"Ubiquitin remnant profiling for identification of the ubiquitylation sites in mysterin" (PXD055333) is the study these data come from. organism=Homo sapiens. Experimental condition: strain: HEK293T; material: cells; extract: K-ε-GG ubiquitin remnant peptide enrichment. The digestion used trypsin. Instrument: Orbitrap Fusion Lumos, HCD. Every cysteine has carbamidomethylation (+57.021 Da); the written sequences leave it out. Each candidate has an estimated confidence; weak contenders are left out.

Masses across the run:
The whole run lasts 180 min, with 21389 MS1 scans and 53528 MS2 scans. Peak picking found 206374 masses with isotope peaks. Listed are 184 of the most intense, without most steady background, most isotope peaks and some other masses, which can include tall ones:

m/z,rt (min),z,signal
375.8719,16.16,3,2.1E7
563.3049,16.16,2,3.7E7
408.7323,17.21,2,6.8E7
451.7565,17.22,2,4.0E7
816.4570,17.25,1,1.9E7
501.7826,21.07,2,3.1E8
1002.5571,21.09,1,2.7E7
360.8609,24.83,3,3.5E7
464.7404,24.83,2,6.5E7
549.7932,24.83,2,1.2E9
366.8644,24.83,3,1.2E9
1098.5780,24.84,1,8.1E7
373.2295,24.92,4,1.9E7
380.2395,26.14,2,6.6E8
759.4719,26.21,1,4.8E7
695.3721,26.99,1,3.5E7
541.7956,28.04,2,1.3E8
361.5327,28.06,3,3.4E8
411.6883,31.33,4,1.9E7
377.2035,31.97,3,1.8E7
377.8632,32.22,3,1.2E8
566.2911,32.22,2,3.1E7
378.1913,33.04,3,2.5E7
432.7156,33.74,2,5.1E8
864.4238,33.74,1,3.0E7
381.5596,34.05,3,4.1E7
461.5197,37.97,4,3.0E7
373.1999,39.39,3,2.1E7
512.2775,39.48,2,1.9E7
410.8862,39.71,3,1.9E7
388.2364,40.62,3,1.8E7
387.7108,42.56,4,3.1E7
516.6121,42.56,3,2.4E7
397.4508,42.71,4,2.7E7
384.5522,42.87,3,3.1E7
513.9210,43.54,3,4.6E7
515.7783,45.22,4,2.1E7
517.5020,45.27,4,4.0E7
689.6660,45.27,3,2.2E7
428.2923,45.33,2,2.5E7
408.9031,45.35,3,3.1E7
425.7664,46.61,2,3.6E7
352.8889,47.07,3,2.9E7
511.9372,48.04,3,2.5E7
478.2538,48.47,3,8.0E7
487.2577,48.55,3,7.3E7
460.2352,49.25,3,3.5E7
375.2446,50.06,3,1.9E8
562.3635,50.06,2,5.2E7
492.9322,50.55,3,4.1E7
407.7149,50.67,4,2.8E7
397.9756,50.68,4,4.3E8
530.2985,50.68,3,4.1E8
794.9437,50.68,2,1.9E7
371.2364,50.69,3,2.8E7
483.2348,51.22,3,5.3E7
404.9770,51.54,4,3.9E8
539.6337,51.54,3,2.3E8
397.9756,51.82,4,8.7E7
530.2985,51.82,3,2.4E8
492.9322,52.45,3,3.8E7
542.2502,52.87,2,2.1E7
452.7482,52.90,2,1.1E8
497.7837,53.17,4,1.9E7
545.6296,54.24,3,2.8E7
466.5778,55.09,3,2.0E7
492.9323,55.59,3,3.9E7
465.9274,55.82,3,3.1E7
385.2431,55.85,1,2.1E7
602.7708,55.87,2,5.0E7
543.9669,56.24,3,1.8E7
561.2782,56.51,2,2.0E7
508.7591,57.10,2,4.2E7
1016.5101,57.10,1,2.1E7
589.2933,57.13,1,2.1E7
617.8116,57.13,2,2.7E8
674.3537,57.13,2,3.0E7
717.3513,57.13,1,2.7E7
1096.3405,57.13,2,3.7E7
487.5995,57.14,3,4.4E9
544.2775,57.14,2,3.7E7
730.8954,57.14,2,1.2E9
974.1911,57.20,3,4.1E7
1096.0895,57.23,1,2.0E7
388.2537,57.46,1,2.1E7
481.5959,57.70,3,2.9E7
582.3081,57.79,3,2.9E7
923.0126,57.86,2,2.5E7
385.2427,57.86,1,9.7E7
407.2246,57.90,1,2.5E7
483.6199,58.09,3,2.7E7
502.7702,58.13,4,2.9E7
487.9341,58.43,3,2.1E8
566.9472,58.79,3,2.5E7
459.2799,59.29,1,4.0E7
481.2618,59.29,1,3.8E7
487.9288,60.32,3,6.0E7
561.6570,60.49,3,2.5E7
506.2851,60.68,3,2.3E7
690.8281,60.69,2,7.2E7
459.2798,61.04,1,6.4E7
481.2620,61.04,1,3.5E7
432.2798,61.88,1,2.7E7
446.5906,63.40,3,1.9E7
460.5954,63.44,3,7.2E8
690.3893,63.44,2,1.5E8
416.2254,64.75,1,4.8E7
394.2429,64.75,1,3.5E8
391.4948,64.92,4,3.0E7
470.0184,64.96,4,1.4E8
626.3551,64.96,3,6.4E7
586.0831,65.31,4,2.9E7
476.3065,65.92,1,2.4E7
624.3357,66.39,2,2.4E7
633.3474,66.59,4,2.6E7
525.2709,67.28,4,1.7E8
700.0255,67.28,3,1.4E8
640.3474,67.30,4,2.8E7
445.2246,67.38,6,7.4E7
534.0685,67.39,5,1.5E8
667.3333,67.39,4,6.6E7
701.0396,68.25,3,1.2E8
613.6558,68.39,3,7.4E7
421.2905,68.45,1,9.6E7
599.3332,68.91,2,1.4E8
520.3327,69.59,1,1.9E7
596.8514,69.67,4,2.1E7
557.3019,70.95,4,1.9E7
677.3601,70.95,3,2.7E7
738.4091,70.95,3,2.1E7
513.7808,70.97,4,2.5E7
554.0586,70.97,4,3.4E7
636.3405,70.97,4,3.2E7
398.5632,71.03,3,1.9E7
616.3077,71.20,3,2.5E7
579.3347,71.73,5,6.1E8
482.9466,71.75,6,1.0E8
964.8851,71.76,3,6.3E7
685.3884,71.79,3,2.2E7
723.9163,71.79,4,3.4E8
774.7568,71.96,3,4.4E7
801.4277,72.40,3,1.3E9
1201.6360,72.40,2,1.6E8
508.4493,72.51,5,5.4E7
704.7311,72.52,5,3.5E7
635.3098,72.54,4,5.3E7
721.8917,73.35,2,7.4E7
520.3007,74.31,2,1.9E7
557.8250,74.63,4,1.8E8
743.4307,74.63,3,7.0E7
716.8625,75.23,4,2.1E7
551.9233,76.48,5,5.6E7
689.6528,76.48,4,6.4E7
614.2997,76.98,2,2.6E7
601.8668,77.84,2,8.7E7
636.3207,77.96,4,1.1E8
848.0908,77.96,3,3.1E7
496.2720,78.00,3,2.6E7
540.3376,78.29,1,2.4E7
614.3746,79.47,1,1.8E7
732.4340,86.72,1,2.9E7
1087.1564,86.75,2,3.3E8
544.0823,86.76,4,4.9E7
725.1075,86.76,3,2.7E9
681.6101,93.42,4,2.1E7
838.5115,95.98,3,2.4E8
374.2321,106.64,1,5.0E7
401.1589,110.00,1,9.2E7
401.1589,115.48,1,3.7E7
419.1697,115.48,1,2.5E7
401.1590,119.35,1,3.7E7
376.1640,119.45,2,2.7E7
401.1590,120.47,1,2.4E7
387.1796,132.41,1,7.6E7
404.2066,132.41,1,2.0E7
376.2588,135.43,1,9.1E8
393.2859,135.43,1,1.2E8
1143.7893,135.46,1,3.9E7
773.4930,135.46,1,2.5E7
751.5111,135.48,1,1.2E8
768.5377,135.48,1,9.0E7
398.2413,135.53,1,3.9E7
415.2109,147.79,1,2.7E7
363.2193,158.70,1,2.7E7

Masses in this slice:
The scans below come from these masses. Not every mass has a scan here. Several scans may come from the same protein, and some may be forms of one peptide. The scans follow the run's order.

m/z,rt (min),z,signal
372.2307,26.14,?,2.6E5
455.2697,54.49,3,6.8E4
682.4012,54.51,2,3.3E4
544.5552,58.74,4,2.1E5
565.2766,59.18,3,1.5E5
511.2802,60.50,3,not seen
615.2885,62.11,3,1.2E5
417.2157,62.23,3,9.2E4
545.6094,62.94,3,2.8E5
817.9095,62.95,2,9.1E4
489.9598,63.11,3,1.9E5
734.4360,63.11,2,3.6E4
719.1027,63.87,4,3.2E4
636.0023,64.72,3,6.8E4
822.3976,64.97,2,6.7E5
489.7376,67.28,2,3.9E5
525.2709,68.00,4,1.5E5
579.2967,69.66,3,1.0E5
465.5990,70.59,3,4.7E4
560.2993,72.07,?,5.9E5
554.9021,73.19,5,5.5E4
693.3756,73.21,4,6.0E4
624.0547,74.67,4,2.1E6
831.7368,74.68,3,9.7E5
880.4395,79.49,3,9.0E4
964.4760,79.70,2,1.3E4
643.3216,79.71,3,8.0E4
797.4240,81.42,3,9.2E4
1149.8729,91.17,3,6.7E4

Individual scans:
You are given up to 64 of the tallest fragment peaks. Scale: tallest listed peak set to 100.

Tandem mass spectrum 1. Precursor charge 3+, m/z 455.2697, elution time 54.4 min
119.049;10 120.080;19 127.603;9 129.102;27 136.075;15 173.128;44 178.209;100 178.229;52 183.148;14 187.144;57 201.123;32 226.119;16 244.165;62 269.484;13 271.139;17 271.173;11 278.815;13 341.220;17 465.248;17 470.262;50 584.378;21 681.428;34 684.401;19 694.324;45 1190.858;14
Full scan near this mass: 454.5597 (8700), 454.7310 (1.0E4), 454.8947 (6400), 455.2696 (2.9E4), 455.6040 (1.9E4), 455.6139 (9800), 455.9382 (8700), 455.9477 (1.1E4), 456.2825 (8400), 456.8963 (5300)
Possible peptides: {"SLLK(+114.04)QPIPEPK": "probable"}
Matched peaks:
119.049;10 [none] 120.080;19 [none] 127.603;9 [none] 129.102;27 [y1-H2O] 136.075;15 [none] 173.128;44 [a2] 178.209;100 [none] 178.229;52 [none] 183.148;14 [none] 187.144;57 [none] 201.123;32 [b2] 226.119;16 [none] 244.165;62 [y2] 269.484;13 [none] 271.139;17 [none] 271.173;11 [none] 278.815;13 [none] 341.220;17 [none] 465.248;17 [none] 470.262;50 [y4] 584.378;21 [none] 681.428;34 [none] 684.401;19 [b5] 694.324;45 [none] 1190.858;14 [none]

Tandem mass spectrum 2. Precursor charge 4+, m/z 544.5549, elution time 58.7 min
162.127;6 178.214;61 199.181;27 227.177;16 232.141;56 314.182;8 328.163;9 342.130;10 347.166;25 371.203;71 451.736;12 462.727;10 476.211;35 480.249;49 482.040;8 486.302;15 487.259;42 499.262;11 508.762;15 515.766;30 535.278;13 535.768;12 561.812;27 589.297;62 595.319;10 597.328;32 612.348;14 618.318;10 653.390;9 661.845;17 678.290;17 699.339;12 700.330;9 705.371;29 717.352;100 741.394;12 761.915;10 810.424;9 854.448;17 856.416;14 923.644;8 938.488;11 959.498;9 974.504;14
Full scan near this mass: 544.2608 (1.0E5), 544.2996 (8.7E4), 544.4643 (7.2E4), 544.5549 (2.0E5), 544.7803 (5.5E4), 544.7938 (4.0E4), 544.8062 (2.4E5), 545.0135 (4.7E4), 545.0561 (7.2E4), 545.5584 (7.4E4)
Possible peptides: {"LILQGQLSEAALQK(+114.04)QHQR": "secure"}
Matched peaks:
162.127;6 [none] 178.214;61 [none] 199.181;27 [a2] 227.177;16 [b2] 232.141;56 [none] 314.182;8 [none] 328.163;9 [none] 342.130;10 [none] 347.166;25 [none] 371.203;71 [none] 451.736;12 [none] 462.727;10 [none] 476.211;35 [none] 480.249;49 [none] 482.040;8 [none] 486.302;15 [none] 487.259;42 [none] 499.262;11 [int QK(+114.04)Q] 508.762;15 [none] 515.766;30 [none] 535.278;13 [none] 535.768;12 [none] 561.812;27 [y8^2] 589.297;62 [none] 595.319;10 [none] 597.328;32 [y9^2] 612.348;14 [int LQK(+114.04)Q] 618.318;10 [none] 653.390;9 [b6] 661.845;17 [y10^2] 678.290;17 [none] 699.339;12 [none] 700.330;9 [none] 705.371;29 [y11^2] 717.352;100 [none] 741.394;12 [none] 761.915;10 [y12^2] 810.424;9 [y5] 854.448;17 [y14^2] 856.416;14 [none] 923.644;8 [none] 938.488;11 [y6] 959.498;9 [none] 974.504;14 [none]

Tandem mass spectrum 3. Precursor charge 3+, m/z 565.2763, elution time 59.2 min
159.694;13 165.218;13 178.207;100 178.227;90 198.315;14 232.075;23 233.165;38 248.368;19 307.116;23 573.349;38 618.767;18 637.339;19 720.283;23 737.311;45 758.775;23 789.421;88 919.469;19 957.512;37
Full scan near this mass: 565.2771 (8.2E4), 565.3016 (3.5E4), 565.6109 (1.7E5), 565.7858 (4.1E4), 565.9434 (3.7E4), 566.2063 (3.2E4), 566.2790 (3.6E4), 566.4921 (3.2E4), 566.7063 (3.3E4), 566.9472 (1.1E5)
Possible peptides: {"LFACMNPATDVGK(+114.04)R": "uncertain"}
Matched peaks:
159.694;13 [none] 165.218;13 [none] 178.207;100 [none] 178.227;90 [none] 198.315;14 [none] 232.075;23 [int AC] 233.165;38 [a2] 248.368;19 [none] 307.116;23 [none] 573.349;38 [y4] 618.767;18 [none] 637.339;19 [none] 720.283;23 [b6-NH3] 737.311;45 [b6] 758.775;23 [none] 789.421;88 [y6] 919.469;19 [none] 957.512;37 [y8]

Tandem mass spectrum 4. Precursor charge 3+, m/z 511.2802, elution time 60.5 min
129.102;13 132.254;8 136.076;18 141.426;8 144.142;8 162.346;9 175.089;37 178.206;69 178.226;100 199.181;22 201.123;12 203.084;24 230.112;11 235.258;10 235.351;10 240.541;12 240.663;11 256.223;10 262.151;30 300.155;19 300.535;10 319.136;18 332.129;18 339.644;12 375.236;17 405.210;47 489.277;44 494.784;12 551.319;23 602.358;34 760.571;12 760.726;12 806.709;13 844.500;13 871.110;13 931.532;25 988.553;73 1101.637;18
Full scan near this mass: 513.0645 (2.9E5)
Possible peptides: {"MAEVIGSK(+114.04)LNISR": "secure"}
Matched peaks:
129.102;13 [none] 132.254;8 [none] 136.076;18 [none] 141.426;8 [none] 144.142;8 [none] 162.346;9 [none] 175.089;37 [a2] 178.206;69 [none] 178.226;100 [none] 199.181;22 [none] 201.123;12 [int IS] 203.084;24 [b2] 230.112;11 [none] 235.258;10 [none] 235.351;10 [none] 240.541;12 [none] 240.663;11 [none] 256.223;10 [none] 262.151;30 [y2] 300.155;19 [int AEV] 300.535;10 [none] 319.136;18 [none] 332.129;18 [b3] 339.644;12 [none] 375.236;17 [y3] 405.210;47 [none] 489.277;44 [y4] 494.784;12 [y8^2] 551.319;23 [y9^2] 602.358;34 [y5] 760.571;12 [none] 760.726;12 [none] 806.709;13 [none] 844.500;13 [y6] 871.110;13 [none] 931.532;25 [y7] 988.553;73 [y8] 1101.637;18 [y9]

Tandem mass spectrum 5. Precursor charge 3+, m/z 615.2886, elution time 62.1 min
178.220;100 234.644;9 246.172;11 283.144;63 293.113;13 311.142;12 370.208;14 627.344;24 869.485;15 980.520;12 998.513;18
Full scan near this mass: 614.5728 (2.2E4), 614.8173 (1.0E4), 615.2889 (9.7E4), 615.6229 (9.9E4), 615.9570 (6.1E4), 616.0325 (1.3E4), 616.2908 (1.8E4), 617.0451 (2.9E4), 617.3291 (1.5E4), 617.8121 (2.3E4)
Possible peptides: {"FYEDYQEK(+114.04)SGLHTL": "probable"}
Matched peaks:
178.220;100 [none] 234.644;9 [none] 246.172;11 [none] 283.144;63 [a2] 293.113;13 [int YE] 311.142;12 [b2] 370.208;14 [y3] 627.344;24 [y6] 869.485;15 [y7] 980.520;12 [y8-H2O] 998.513;18 [y8]

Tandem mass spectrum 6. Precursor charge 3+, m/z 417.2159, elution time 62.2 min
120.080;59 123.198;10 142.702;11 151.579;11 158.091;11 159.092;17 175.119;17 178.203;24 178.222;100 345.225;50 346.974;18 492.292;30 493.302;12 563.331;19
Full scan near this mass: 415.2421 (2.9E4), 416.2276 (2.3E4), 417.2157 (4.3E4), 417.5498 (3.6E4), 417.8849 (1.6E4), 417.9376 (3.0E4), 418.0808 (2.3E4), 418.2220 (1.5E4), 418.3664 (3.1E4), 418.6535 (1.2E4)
Possible peptides: {"EK(+114.04)WEAFGLR": "secure"}
Matched peaks:
120.080;59 [Imm-F] 123.198;10 [none] 142.702;11 [none] 151.579;11 [none] 158.091;11 [y1-NH3] 159.092;17 [Imm-W] 175.119;17 [y1] 178.203;24 [none] 178.222;100 [none] 345.225;50 [y3] 346.974;18 [none] 492.292;30 [y4] 493.302;12 [none] 563.331;19 [y5]

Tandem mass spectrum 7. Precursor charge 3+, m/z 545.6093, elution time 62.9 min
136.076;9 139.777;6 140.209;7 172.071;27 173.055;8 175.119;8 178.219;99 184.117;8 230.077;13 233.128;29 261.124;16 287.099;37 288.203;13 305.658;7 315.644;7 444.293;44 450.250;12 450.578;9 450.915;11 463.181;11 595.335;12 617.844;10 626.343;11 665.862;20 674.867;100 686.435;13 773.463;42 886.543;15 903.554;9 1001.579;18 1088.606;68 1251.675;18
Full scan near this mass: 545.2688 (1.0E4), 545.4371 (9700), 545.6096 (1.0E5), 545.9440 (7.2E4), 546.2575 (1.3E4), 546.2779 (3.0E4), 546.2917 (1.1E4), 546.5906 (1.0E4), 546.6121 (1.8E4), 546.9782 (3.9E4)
Possible peptides: {"GGGDPYSDLSK(+114.04)GVLR": "secure"}
Matched peaks:
136.076;9 [Imm-Y] 139.777;6 [none] 140.209;7 [none] 172.071;27 [b3] 173.055;8 [int GD] 175.119;8 [y1] 178.219;99 [none] 184.117;8 [none] 230.077;13 [int GGD] 233.128;29 [int PY-CO] 261.124;16 [int PY] 287.099;37 [b4] 288.203;13 [y2] 305.658;7 [none] 315.644;7 [none] 444.293;44 [y4] 450.250;12 [none] 450.578;9 [none] 450.915;11 [none] 463.181;11 [int DPYS] 595.335;12 [none] 617.844;10 [none] 626.343;11 [y10^2] 665.862;20 [y11-H2O^2] 674.867;100 [y11^2] 686.435;13 [y5] 773.463;42 [y6] 886.543;15 [y7] 903.554;9 [none] 1001.579;18 [y8] 1088.606;68 [y9] 1251.675;18 [y10]

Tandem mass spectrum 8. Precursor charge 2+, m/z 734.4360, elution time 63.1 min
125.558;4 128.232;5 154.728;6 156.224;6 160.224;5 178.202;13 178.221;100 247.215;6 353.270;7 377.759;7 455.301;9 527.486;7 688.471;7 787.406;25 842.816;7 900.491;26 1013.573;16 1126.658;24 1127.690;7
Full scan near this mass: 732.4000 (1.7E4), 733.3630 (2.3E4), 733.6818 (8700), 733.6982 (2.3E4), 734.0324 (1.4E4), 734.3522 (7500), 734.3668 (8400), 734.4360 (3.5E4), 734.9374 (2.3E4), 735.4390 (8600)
Possible peptides: {"K(+114.04)VLIIGGGDGGVLR": "probable"}
Matched peaks:
125.558;4 [none] 128.232;5 [none] 154.728;6 [none] 156.224;6 [none] 160.224;5 [none] 178.202;13 [none] 178.221;100 [none] 247.215;6 [none] 353.270;7 [none] 377.759;7 [none] 455.301;9 [b3] 527.486;7 [none] 688.471;7 [none] 787.406;25 [y9] 842.816;7 [none] 900.491;26 [y10] 1013.573;16 [y11] 1126.658;24 [y12] 1127.690;7 [none]

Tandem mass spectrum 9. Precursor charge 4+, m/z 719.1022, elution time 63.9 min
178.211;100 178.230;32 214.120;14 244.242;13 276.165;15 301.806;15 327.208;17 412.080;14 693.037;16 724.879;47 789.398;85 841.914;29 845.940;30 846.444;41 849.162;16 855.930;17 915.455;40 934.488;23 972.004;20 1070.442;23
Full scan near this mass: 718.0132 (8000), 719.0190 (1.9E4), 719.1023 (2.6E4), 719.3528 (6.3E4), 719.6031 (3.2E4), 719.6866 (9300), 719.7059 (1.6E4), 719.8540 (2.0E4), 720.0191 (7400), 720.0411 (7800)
Possible peptides: {"SGELQGGPDDNLIEGGGTK(+114.04)FVCKPGAR": "uncertain"}
Matched peaks:
178.211;100 [none] 178.230;32 [none] 214.120;14 [none] 244.242;13 [none] 276.165;15 [none] 301.806;15 [none] 327.208;17 [none] 412.080;14 [none] 693.037;16 [none] 724.879;47 [y13^2] 789.398;85 [y14^2] 841.914;29 [none] 845.940;30 [y15^2] 846.444;41 [y15^2 iso1] 849.162;16 [none] 855.930;17 [none] 915.455;40 [none] 934.488;23 [y8] 972.004;20 [none] 1070.442;23 [b11]

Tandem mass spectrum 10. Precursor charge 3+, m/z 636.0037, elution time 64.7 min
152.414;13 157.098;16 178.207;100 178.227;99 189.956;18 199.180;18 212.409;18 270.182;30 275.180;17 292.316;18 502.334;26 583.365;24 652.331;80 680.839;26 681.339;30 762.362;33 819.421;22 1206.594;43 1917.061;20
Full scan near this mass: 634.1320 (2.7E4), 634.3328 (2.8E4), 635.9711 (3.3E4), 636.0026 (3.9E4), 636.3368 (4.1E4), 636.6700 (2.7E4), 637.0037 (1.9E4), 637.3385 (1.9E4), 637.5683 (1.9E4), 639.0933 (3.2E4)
Possible peptides: {"GVLLYGPPGCSKTMIAK(+114.04)": "uncertain", "GVLLYGPPGCSK(+114.04)TMIAK": "uncertain"}
Matched peaks (first sequence):
152.414;13 [none] 157.098;16 [b2] 178.207;100 [none] 178.227;99 [none] 189.956;18 [none] 199.180;18 [none] 212.409;18 [none] 270.182;30 [b3] 275.180;17 [none] 292.316;18 [none] 502.334;26 [none] 583.365;24 [none] 652.331;80 [y11^2] 680.839;26 [y12^2] 681.339;30 [y12^2 iso1] 762.362;33 [y13^2] 819.421;22 [none] 1206.594;43 [y10] 1917.061;20 [none]

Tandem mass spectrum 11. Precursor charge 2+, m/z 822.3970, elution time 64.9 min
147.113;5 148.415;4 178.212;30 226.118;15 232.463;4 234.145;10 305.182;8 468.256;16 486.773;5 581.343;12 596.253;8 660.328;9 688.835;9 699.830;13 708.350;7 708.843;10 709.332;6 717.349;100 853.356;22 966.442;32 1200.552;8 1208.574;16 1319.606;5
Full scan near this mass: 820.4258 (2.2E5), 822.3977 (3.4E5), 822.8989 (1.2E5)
Possible peptides: {"(-17.03)-QVPQK(+114.04)LEQCMASK": "secure"}
Matched peaks:
147.113;5 [y1] 148.415;4 [none] 178.212;30 [none] 226.118;15 [int PQ] 232.463;4 [none] 234.145;10 [y2] 305.182;8 [y3] 468.256;16 [int PQK(+114.04)] 486.773;5 [none] 581.343;12 [int PQK(+114.04)L] 596.253;8 [y5] 660.328;9 [none] 688.835;9 [none] 699.830;13 [none] 708.350;7 [none] 708.843;10 [none] 709.332;6 [none] 717.349;100 [y11^2] 853.356;22 [y7] 966.442;32 [y8] 1200.552;8 [none] 1208.574;16 [b9] 1319.606;5 [y10-NH3]

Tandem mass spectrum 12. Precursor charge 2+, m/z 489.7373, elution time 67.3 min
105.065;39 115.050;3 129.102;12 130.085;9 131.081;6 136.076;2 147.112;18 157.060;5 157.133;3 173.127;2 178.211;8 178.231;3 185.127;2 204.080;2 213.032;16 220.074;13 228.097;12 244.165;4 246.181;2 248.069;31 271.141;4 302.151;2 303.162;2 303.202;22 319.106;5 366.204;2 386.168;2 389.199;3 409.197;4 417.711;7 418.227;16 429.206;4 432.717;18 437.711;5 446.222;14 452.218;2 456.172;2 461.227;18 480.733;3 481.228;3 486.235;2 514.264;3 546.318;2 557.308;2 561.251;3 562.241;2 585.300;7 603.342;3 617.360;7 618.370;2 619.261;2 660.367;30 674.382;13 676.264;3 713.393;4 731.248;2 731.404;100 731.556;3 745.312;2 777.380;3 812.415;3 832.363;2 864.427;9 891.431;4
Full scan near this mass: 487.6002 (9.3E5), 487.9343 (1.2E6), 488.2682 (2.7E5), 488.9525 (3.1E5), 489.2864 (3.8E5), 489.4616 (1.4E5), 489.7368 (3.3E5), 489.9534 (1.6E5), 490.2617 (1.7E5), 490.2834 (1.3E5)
Possible peptides: {"SCAK(+114.04)DGVK": "secure"}
Matched peaks:
105.065;39 [none] 115.050;3 [none] 129.102;12 [y1-H2O] 130.085;9 [y1-NH3] 131.081;6 [none] 136.076;2 [none] 147.112;18 [y1] 157.060;5 [none] 157.133;3 [none] 173.127;2 [none] 178.211;8 [none] 178.231;3 [none] 185.127;2 [none] 204.080;2 [none] 213.032;16 [none] 220.074;13 [a2] 228.097;12 [none] 244.165;4 [none] 246.181;2 [y2] 248.069;31 [b2] 271.141;4 [none] 302.151;2 [none] 303.162;2 [none] 303.202;22 [y3] 319.106;5 [b3] 366.204;2 [y6^2] 386.168;2 [none] 389.199;3 [none] 409.197;4 [none] 417.711;7 [none] 418.227;16 [y4] 429.206;4 [int AK(+114.04)D] 432.717;18 [none] 437.711;5 [y7-NH3^2] 446.222;14 [y7^2] 452.218;2 [none] 456.172;2 [none] 461.227;18 [none] 480.733;3 [parent-H2O^2] 481.228;3 [parent-NH3^2] 486.235;2 [none] 514.264;3 [int K(+114.04)DGV] 546.318;2 [none] 557.308;2 [none] 561.251;3 [b4] 562.241;2 [none] 585.300;7 [none] 603.342;3 [none] 617.360;7 [none] 618.370;2 [none] 619.261;2 [none] 660.367;30 [y5] 674.382;13 [none] 676.264;3 [b5] 713.393;4 [y6-H2O] 731.248;2 [none] 731.404;100 [y6] 731.556;3 [none] 745.312;2 [none] 777.380;3 [none] 812.415;3 [none] 832.363;2 [b7] 864.427;9 [none] 891.431;4 [y7]

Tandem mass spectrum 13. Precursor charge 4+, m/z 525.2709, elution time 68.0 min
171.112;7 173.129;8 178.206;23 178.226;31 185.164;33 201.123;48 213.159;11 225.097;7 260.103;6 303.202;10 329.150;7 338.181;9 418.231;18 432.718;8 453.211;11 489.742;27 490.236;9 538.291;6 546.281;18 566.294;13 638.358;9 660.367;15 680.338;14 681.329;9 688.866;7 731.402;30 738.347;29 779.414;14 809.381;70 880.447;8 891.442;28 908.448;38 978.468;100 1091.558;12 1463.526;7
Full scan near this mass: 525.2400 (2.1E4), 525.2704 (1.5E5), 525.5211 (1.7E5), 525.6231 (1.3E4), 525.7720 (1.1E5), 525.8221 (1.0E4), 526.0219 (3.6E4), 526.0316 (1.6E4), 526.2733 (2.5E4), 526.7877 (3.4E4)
Relative to scan 12, this peptide measures about 1119.59 Da heavier. The peaks in common include scan 12's y3, y4, y5, y6 and y7.
Possible peptides: {"DLSHIGDAVVISCAK(+114.04)DGVK": "secure"}
Matched peaks:
171.112;7 [int IG] 173.129;8 [none] 178.206;23 [none] 178.226;31 [none] 185.164;33 [int VI-CO] 201.123;48 [a2] 213.159;11 [int VI] 225.097;7 [int SH] 260.103;6 [none] 303.202;10 [y3] 329.150;7 [none] 338.181;9 [int LSH] 418.231;18 [y4] 432.718;8 [none] 453.211;11 [b4] 489.742;27 [y8^2] 490.236;9 [none] 538.291;6 [none] 546.281;18 [y9^2] 566.294;13 [b5] 638.358;9 [none] 660.367;15 [y5] 680.338;14 [none] 681.329;9 [none] 688.866;7 [none] 731.402;30 [y6] 738.347;29 [b7] 779.414;14 [none] 809.381;70 [b8] 880.447;8 [none] 891.442;28 [y7] 908.448;38 [b9] 978.468;100 [y8] 1091.558;12 [y9] 1463.526;7 [none]

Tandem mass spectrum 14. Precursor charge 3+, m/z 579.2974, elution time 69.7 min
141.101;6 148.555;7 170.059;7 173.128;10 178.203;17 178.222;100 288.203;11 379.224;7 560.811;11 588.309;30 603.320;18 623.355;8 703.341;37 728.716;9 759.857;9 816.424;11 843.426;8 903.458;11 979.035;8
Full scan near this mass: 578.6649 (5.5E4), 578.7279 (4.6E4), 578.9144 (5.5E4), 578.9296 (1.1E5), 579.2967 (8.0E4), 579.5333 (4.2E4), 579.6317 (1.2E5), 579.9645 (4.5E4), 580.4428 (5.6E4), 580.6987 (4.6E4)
Possible peptides: {"LWK(+114.04)SGFSLDNGELR": "probable"}
Matched peaks:
141.101;6 [none] 148.555;7 [none] 170.059;7 [none] 173.128;10 [none] 178.203;17 [none] 178.222;100 [none] 288.203;11 [y2] 379.224;7 [none] 560.811;11 [none] 588.309;30 [y5] 603.320;18 [none] 623.355;8 [none] 703.341;37 [y6] 728.716;9 [none] 759.857;9 [none] 816.424;11 [y7] 843.426;8 [none] 903.458;11 [y8] 979.035;8 [none]

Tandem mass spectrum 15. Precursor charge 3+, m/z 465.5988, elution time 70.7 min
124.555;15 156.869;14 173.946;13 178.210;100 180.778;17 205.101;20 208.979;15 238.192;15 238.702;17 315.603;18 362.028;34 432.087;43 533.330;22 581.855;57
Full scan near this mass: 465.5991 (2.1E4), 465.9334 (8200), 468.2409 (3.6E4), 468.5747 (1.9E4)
Possible peptides: {"MTPPIK(+114.04)DLLPR": "uncertain"}
Matched peaks:
124.555;15 [none] 156.869;14 [none] 173.946;13 [none] 178.210;100 [none] 180.778;17 [none] 205.101;20 [a2] 208.979;15 [none] 238.192;15 [none] 238.702;17 [none] 315.603;18 [none] 362.028;34 [none] 432.087;43 [none] 533.330;22 [y8^2] 581.855;57 [y9^2]

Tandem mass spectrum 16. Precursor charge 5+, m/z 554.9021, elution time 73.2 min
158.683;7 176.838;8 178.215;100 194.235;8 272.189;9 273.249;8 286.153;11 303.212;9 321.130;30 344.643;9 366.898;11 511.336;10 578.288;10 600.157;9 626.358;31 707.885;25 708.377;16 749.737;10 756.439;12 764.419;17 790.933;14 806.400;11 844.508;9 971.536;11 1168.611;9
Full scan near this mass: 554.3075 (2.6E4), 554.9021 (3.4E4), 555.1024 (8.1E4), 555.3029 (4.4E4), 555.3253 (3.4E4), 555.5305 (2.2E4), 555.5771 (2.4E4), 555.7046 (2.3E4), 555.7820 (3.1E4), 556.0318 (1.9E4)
Possible peptides: {"VWIKPGAEQSFLYGNHVLK(+114.04)SGLGR": "uncertain"}
Matched peaks:
158.683;7 [none] 176.838;8 [none] 178.215;100 [none] 194.235;8 [none] 272.189;9 [none] 273.249;8 [none] 286.153;11 [b2] 303.212;9 [none] 321.130;30 [none] 344.643;9 [none] 366.898;11 [none] 511.336;10 [none] 578.288;10 [none] 600.157;9 [none] 626.358;31 [y11^2] 707.885;25 [y12^2] 708.377;16 [none] 749.737;10 [none] 756.439;12 [none] 764.419;17 [y13^2] 790.933;14 [none] 806.400;11 [none] 844.508;9 [y7] 971.536;11 [none] 1168.611;9 [none]

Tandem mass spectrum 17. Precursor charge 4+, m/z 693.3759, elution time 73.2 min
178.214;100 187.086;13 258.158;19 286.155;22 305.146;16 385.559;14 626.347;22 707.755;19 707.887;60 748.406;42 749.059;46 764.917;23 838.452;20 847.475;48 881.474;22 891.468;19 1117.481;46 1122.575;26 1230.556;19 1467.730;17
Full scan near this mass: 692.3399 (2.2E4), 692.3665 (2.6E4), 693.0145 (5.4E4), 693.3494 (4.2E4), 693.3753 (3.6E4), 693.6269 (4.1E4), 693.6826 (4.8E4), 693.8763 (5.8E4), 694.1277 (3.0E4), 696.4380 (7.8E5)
Possible peptides: {"VWIKPGAEQSFLYGNHVLK(+114.04)SGLGR": "uncertain"}
Matched peaks:
178.214;100 [none] 187.086;13 [none] 258.158;19 [a2] 286.155;22 [b2] 305.146;16 [none] 385.559;14 [none] 626.347;22 [y11^2] 707.755;19 [none] 707.887;60 [y12^2] 748.406;42 [none] 749.059;46 [none] 764.917;23 [none] 838.452;20 [none] 847.475;48 [none] 881.474;22 [b8] 891.468;19 [none] 1117.481;46 [none] 1122.575;26 [y20^2] 1230.556;19 [none] 1467.730;17 [none]

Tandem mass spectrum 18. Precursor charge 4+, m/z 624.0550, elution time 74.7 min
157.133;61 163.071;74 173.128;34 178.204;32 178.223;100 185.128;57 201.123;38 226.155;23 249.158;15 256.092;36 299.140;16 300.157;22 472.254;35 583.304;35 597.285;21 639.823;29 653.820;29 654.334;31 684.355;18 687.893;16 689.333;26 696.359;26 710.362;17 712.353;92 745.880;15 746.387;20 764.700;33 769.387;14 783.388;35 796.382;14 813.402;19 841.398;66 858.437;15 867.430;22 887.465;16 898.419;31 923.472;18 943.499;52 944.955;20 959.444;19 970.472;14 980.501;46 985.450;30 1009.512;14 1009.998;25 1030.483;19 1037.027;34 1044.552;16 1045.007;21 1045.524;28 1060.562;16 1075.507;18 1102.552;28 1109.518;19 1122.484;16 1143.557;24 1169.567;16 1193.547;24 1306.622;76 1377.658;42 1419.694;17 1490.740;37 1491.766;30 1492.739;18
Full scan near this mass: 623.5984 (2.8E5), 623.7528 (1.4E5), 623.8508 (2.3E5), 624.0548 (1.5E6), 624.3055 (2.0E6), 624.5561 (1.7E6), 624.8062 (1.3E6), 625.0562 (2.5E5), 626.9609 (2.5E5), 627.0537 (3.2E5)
Possible peptides: {"IADMGHLK(+114.04)YYLAPKIEDEEGS": "secure"}
Matched peaks:
157.133;61 [a2] 163.071;74 [y2] 173.128;34 [none] 178.204;32 [none] 178.223;100 [none] 185.128;57 [b2] 201.123;38 [none] 226.155;23 [none] 249.158;15 [none] 256.092;36 [none] 299.140;16 [none] 300.157;22 [b3] 472.254;35 [none] 583.304;35 [int PKIED] 597.285;21 [none] 639.823;29 [none] 653.820;29 [b10^2] 654.334;31 [none] 684.355;18 [none] 687.893;16 [none] 689.333;26 [none] 696.359;26 [none] 710.362;17 [b11^2] 712.353;92 [int PKIEDE] 745.880;15 [b12^2] 746.387;20 [b12^2 iso1] 764.700;33 [none] 769.387;14 [none] 783.388;35 [none] 796.382;14 [none] 813.402;19 [none] 841.398;66 [none] 858.437;15 [b14^2] 867.430;22 [none] 887.465;16 [none] 898.419;31 [none] 923.472;18 [none] 943.499;52 [none] 944.955;20 [none] 959.444;19 [none] 970.472;14 [none] 980.501;46 [b8] 985.450;30 [y9-H2O] 1009.512;14 [none] 1009.998;25 [none] 1030.483;19 [none] 1037.027;34 [b17^2] 1044.552;16 [none] 1045.007;21 [none] 1045.524;28 [none] 1060.562;16 [none] 1075.507;18 [none] 1102.552;28 [none] 1109.518;19 [none] 1122.484;16 [none] 1143.557;24 [b9] 1169.567;16 [y11-H2O] 1193.547;24 [none] 1306.622;76 [b10] 1377.658;42 [none] 1419.694;17 [b11] 1490.740;37 [b12] 1491.766;30 [none] 1492.739;18 [none]

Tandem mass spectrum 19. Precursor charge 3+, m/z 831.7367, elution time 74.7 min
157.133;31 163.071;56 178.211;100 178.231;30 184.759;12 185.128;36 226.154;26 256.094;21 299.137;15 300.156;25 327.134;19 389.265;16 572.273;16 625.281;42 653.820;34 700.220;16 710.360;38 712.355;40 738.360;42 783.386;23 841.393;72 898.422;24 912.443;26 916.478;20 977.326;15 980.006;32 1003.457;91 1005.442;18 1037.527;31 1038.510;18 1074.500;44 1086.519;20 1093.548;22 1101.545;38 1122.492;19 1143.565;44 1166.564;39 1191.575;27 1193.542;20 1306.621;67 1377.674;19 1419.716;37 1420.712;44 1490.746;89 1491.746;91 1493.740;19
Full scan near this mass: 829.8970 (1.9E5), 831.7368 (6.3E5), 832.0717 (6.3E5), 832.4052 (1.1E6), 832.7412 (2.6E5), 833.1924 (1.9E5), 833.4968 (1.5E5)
The same neutral mass as scan 18, at another charge and at about the same time. Recurring here: that scan's b3, b9, b10, b10^2, b11, b11^2, b12 and y2.
Possible peptides: {"IADMGHLK(+114.04)YYLAPKIEDEEGS": "secure"}
Matched peaks:
157.133;31 [a2] 163.071;56 [y2] 178.211;100 [none] 178.231;30 [none] 184.759;12 [none] 185.128;36 [b2] 226.154;26 [int PK] 256.094;21 [none] 299.137;15 [int YY-CO] 300.156;25 [b3] 327.134;19 [int YY] 389.265;16 [none] 572.273;16 [none] 625.281;42 [b6] 653.820;34 [b10^2] 700.220;16 [none] 710.360;38 [b11^2] 712.355;40 [int PKIEDE] 738.360;42 [b7] 783.386;23 [none] 841.393;72 [none] 898.422;24 [none] 912.443;26 [none] 916.478;20 [none] 977.326;15 [none] 980.006;32 [none] 1003.457;91 [y9] 1005.442;18 [none] 1037.527;31 [none] 1038.510;18 [none] 1074.500;44 [y10] 1086.519;20 [none] 1093.548;22 [none] 1101.545;38 [b18^2] 1122.492;19 [none] 1143.565;44 [b9] 1166.564;39 [none] 1191.575;27 [none] 1193.542;20 [none] 1306.621;67 [b10] 1377.674;19 [none] 1419.716;37 [b11] 1420.712;44 [b11 iso1] 1490.746;89 [b12] 1491.746;91 [b12 iso1] 1493.740;19 [none]

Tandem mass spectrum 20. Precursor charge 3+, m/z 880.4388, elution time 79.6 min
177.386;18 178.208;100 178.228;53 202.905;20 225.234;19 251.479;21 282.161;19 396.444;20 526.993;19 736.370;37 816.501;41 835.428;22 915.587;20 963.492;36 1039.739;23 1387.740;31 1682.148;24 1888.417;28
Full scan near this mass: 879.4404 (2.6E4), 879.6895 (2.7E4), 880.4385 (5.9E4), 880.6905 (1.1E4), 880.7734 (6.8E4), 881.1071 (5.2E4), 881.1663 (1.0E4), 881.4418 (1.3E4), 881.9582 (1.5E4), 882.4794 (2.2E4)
Possible peptides: {"HPSVESVVQCEIDEDVIQVSK(+114.04)K": "uncertain", "HPSVESVVQCEIDEDVIQVSKK(+114.04)": "outside chance"}
Matched peaks (first sequence):
177.386;18 [none] 178.208;100 [none] 178.228;53 [none] 202.905;20 [none] 225.234;19 [none] 251.479;21 [none] 282.161;19 [none] 396.444;20 [none] 526.993;19 [none] 736.370;37 [b7] 816.501;41 [y6] 835.428;22 [b8] 915.587;20 [none] 963.492;36 [b9] 1039.739;23 [none] 1387.740;31 [y11] 1682.148;24 [none] 1888.417;28 [none]

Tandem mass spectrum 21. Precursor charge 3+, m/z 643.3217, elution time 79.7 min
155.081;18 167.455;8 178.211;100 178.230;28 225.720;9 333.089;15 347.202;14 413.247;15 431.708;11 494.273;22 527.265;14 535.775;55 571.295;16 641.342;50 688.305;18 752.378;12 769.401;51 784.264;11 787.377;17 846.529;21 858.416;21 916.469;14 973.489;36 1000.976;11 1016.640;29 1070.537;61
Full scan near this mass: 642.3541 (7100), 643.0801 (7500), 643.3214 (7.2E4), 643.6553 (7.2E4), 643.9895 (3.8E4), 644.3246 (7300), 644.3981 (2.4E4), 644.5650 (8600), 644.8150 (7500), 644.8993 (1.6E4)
Possible peptides: {"GDCLK(+114.04)VAPGFQFFATR": "secure"}
Matched peaks:
155.081;18 [int PG] 167.455;8 [none] 178.211;100 [none] 178.230;28 [none] 225.720;9 [none] 333.089;15 [b3] 347.202;14 [y3] 413.247;15 [none] 431.708;11 [none] 494.273;22 [y4] 527.265;14 [y9-NH3^2] 535.775;55 [y9^2] 571.295;16 [y10^2] 641.342;50 [y5] 688.305;18 [b5] 752.378;12 [y6-NH3] 769.401;51 [y6] 784.264;11 [none] 787.377;17 [b6] 846.529;21 [none] 858.416;21 [b7] 916.469;14 [y7] 973.489;36 [y8] 1000.976;11 [none] 1016.640;29 [none] 1070.537;61 [y9]

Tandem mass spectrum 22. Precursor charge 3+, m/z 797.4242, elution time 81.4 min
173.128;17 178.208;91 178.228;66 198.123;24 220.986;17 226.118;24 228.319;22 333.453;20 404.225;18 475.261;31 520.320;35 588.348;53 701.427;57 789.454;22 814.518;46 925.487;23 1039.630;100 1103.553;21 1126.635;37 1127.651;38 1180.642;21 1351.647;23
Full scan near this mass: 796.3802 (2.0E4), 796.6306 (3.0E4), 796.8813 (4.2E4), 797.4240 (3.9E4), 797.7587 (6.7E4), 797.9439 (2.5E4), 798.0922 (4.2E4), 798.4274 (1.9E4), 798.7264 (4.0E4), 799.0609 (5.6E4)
Possible peptides: {"VSDDEYK(+114.04)VTISPQLLLATQR": "probable"}
Matched peaks:
173.128;17 [none] 178.208;91 [none] 178.228;66 [none] 198.123;24 [int PQ-CO] 220.986;17 [none] 226.118;24 [int PQ] 228.319;22 [none] 333.453;20 [none] 404.225;18 [y3] 475.261;31 [y4] 520.320;35 [y9^2] 588.348;53 [y5] 701.427;57 [y6] 789.454;22 [none] 814.518;46 [y7] 925.487;23 [none] 1039.630;100 [y9] 1103.553;21 [none] 1126.635;37 [none] 1127.651;38 [none] 1180.642;21 [none] 1351.647;23 [b11]

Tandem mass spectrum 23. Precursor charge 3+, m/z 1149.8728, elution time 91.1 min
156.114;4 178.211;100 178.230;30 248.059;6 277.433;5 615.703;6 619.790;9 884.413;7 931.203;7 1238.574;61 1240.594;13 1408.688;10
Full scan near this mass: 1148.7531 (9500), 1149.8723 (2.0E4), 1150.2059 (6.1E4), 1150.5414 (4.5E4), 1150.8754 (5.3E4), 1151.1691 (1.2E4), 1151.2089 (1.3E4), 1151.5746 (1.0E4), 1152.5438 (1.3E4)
Possible peptides: {"VSDYEM(+15.99)K(+114.04)LMDLDVEQLGIPEQEYSCVVK": "outside chance", "VSDYEMK(+114.04)LM(+15.99)DLDVEQLGIPEQEYSCVVK": "outside chance"}
Matched peaks (first sequence):
156.114;4 [none] 178.211;100 [none] 178.230;30 [none] 248.059;6 [none] 277.433;5 [none] 615.703;6 [none] 619.790;9 [y10^2] 884.413;7 [y7] 931.203;7 [none] 1238.574;61 [y10] 1240.594;13 [none] 1408.688;10 [y12]

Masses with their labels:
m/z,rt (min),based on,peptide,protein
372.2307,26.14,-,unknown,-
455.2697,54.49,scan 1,SLLK(+114.04)QPIPEPK,MDN1
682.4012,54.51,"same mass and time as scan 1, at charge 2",SLLK(+114.04)QPIPEPK,MDN1
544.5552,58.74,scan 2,LILQGQLSEAALQK(+114.04)QHQR,GDAP2
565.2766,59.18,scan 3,LFACMNPATDVGK(+114.04)R (uncertain),"MDN1, if the peptide is right"
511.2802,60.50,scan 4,MAEVIGSK(+114.04)LNISR,MDN1
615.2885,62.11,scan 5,FYEDYQEK(+114.04)SGLHTL,AFG2A
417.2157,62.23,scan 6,EK(+114.04)WEAFGLR,MDN1
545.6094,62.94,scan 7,GGGDPYSDLSK(+114.04)GVLR,CNNM3
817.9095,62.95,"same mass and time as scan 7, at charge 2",GGGDPYSDLSK(+114.04)GVLR,CNNM3
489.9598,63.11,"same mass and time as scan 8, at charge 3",K(+114.04)VLIIGGGDGGVLR,SRM
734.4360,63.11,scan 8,K(+114.04)VLIIGGGDGGVLR,SRM
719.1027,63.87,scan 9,SGELQGGPDDNLIEGGGTK(+114.04)FVCKPGAR (uncertain),"EXOC4, if the peptide is right"
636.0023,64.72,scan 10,GVLLYGPPGCSKTMIAK(+114.04) (site uncertain),AFG2A
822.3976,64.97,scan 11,(-17.03)-QVPQK(+114.04)LEQCMASK,EXOC4
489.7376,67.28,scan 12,SCAK(+114.04)DGVK,PCNA
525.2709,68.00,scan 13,DLSHIGDAVVISCAK(+114.04)DGVK,PCNA
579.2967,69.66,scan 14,LWK(+114.04)SGFSLDNGELR,NSFL1C
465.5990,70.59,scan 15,MTPPIK(+114.04)DLLPR (uncertain),"SF3B1, if the peptide is right"
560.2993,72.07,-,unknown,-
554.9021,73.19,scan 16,VWIKPGAEQSFLYGNHVLK(+114.04)SGLGR (uncertain),"NIP7, if the peptide is right"
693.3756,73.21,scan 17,VWIKPGAEQSFLYGNHVLK(+114.04)SGLGR (uncertain),"NIP7, if the peptide is right"
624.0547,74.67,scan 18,IADMGHLK(+114.04)YYLAPKIEDEEGS,PCNA
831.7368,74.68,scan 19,IADMGHLK(+114.04)YYLAPKIEDEEGS,PCNA
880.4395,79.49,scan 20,HPSVESVVQCEIDEDVIQVSK(+114.04)K (only a guess),"SRM, if the peptide is right"
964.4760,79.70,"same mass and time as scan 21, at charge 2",GDCLK(+114.04)VAPGFQFFATR,MDN1
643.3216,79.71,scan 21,GDCLK(+114.04)VAPGFQFFATR,MDN1
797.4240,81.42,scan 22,VSDDEYK(+114.04)VTISPQLLLATQR,CNNM3
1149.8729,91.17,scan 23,VSDYEM(+15.99)K(+114.04)LMDLDVEQLGIPEQEYSCVVK (only a guess),"PCNA, if the peptide is right"

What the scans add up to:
- Scans 1, 4, 6 and 21: 4 peptides of Midasin (MDN1, Q9NU22). These scans cover residues 429-444, 593-605, 791-799 and 1021-1031 of its 5596 residues. Scan 3 may belong here too.
- Scans 5 and 10: 2 peptides of ATPase family gene 2 protein homolog A (AFG2A, Q8NB90). These scans cover residues 663-679 and 880-893 of its 893 residues.
- Scans 7 and 22: 2 peptides of Metal transporter CNNM3 (CNNM3, Q8NE01). These scans cover residues 296-310 and 483-502 of its 707 residues.
- Scans 12, 13, 18 and 19: 3 peptides of Proliferating cell nuclear antigen (PCNA, P12004). These scans cover residues 150-168 and 241-261 of its 261 residues. Scan 23 may belong here too.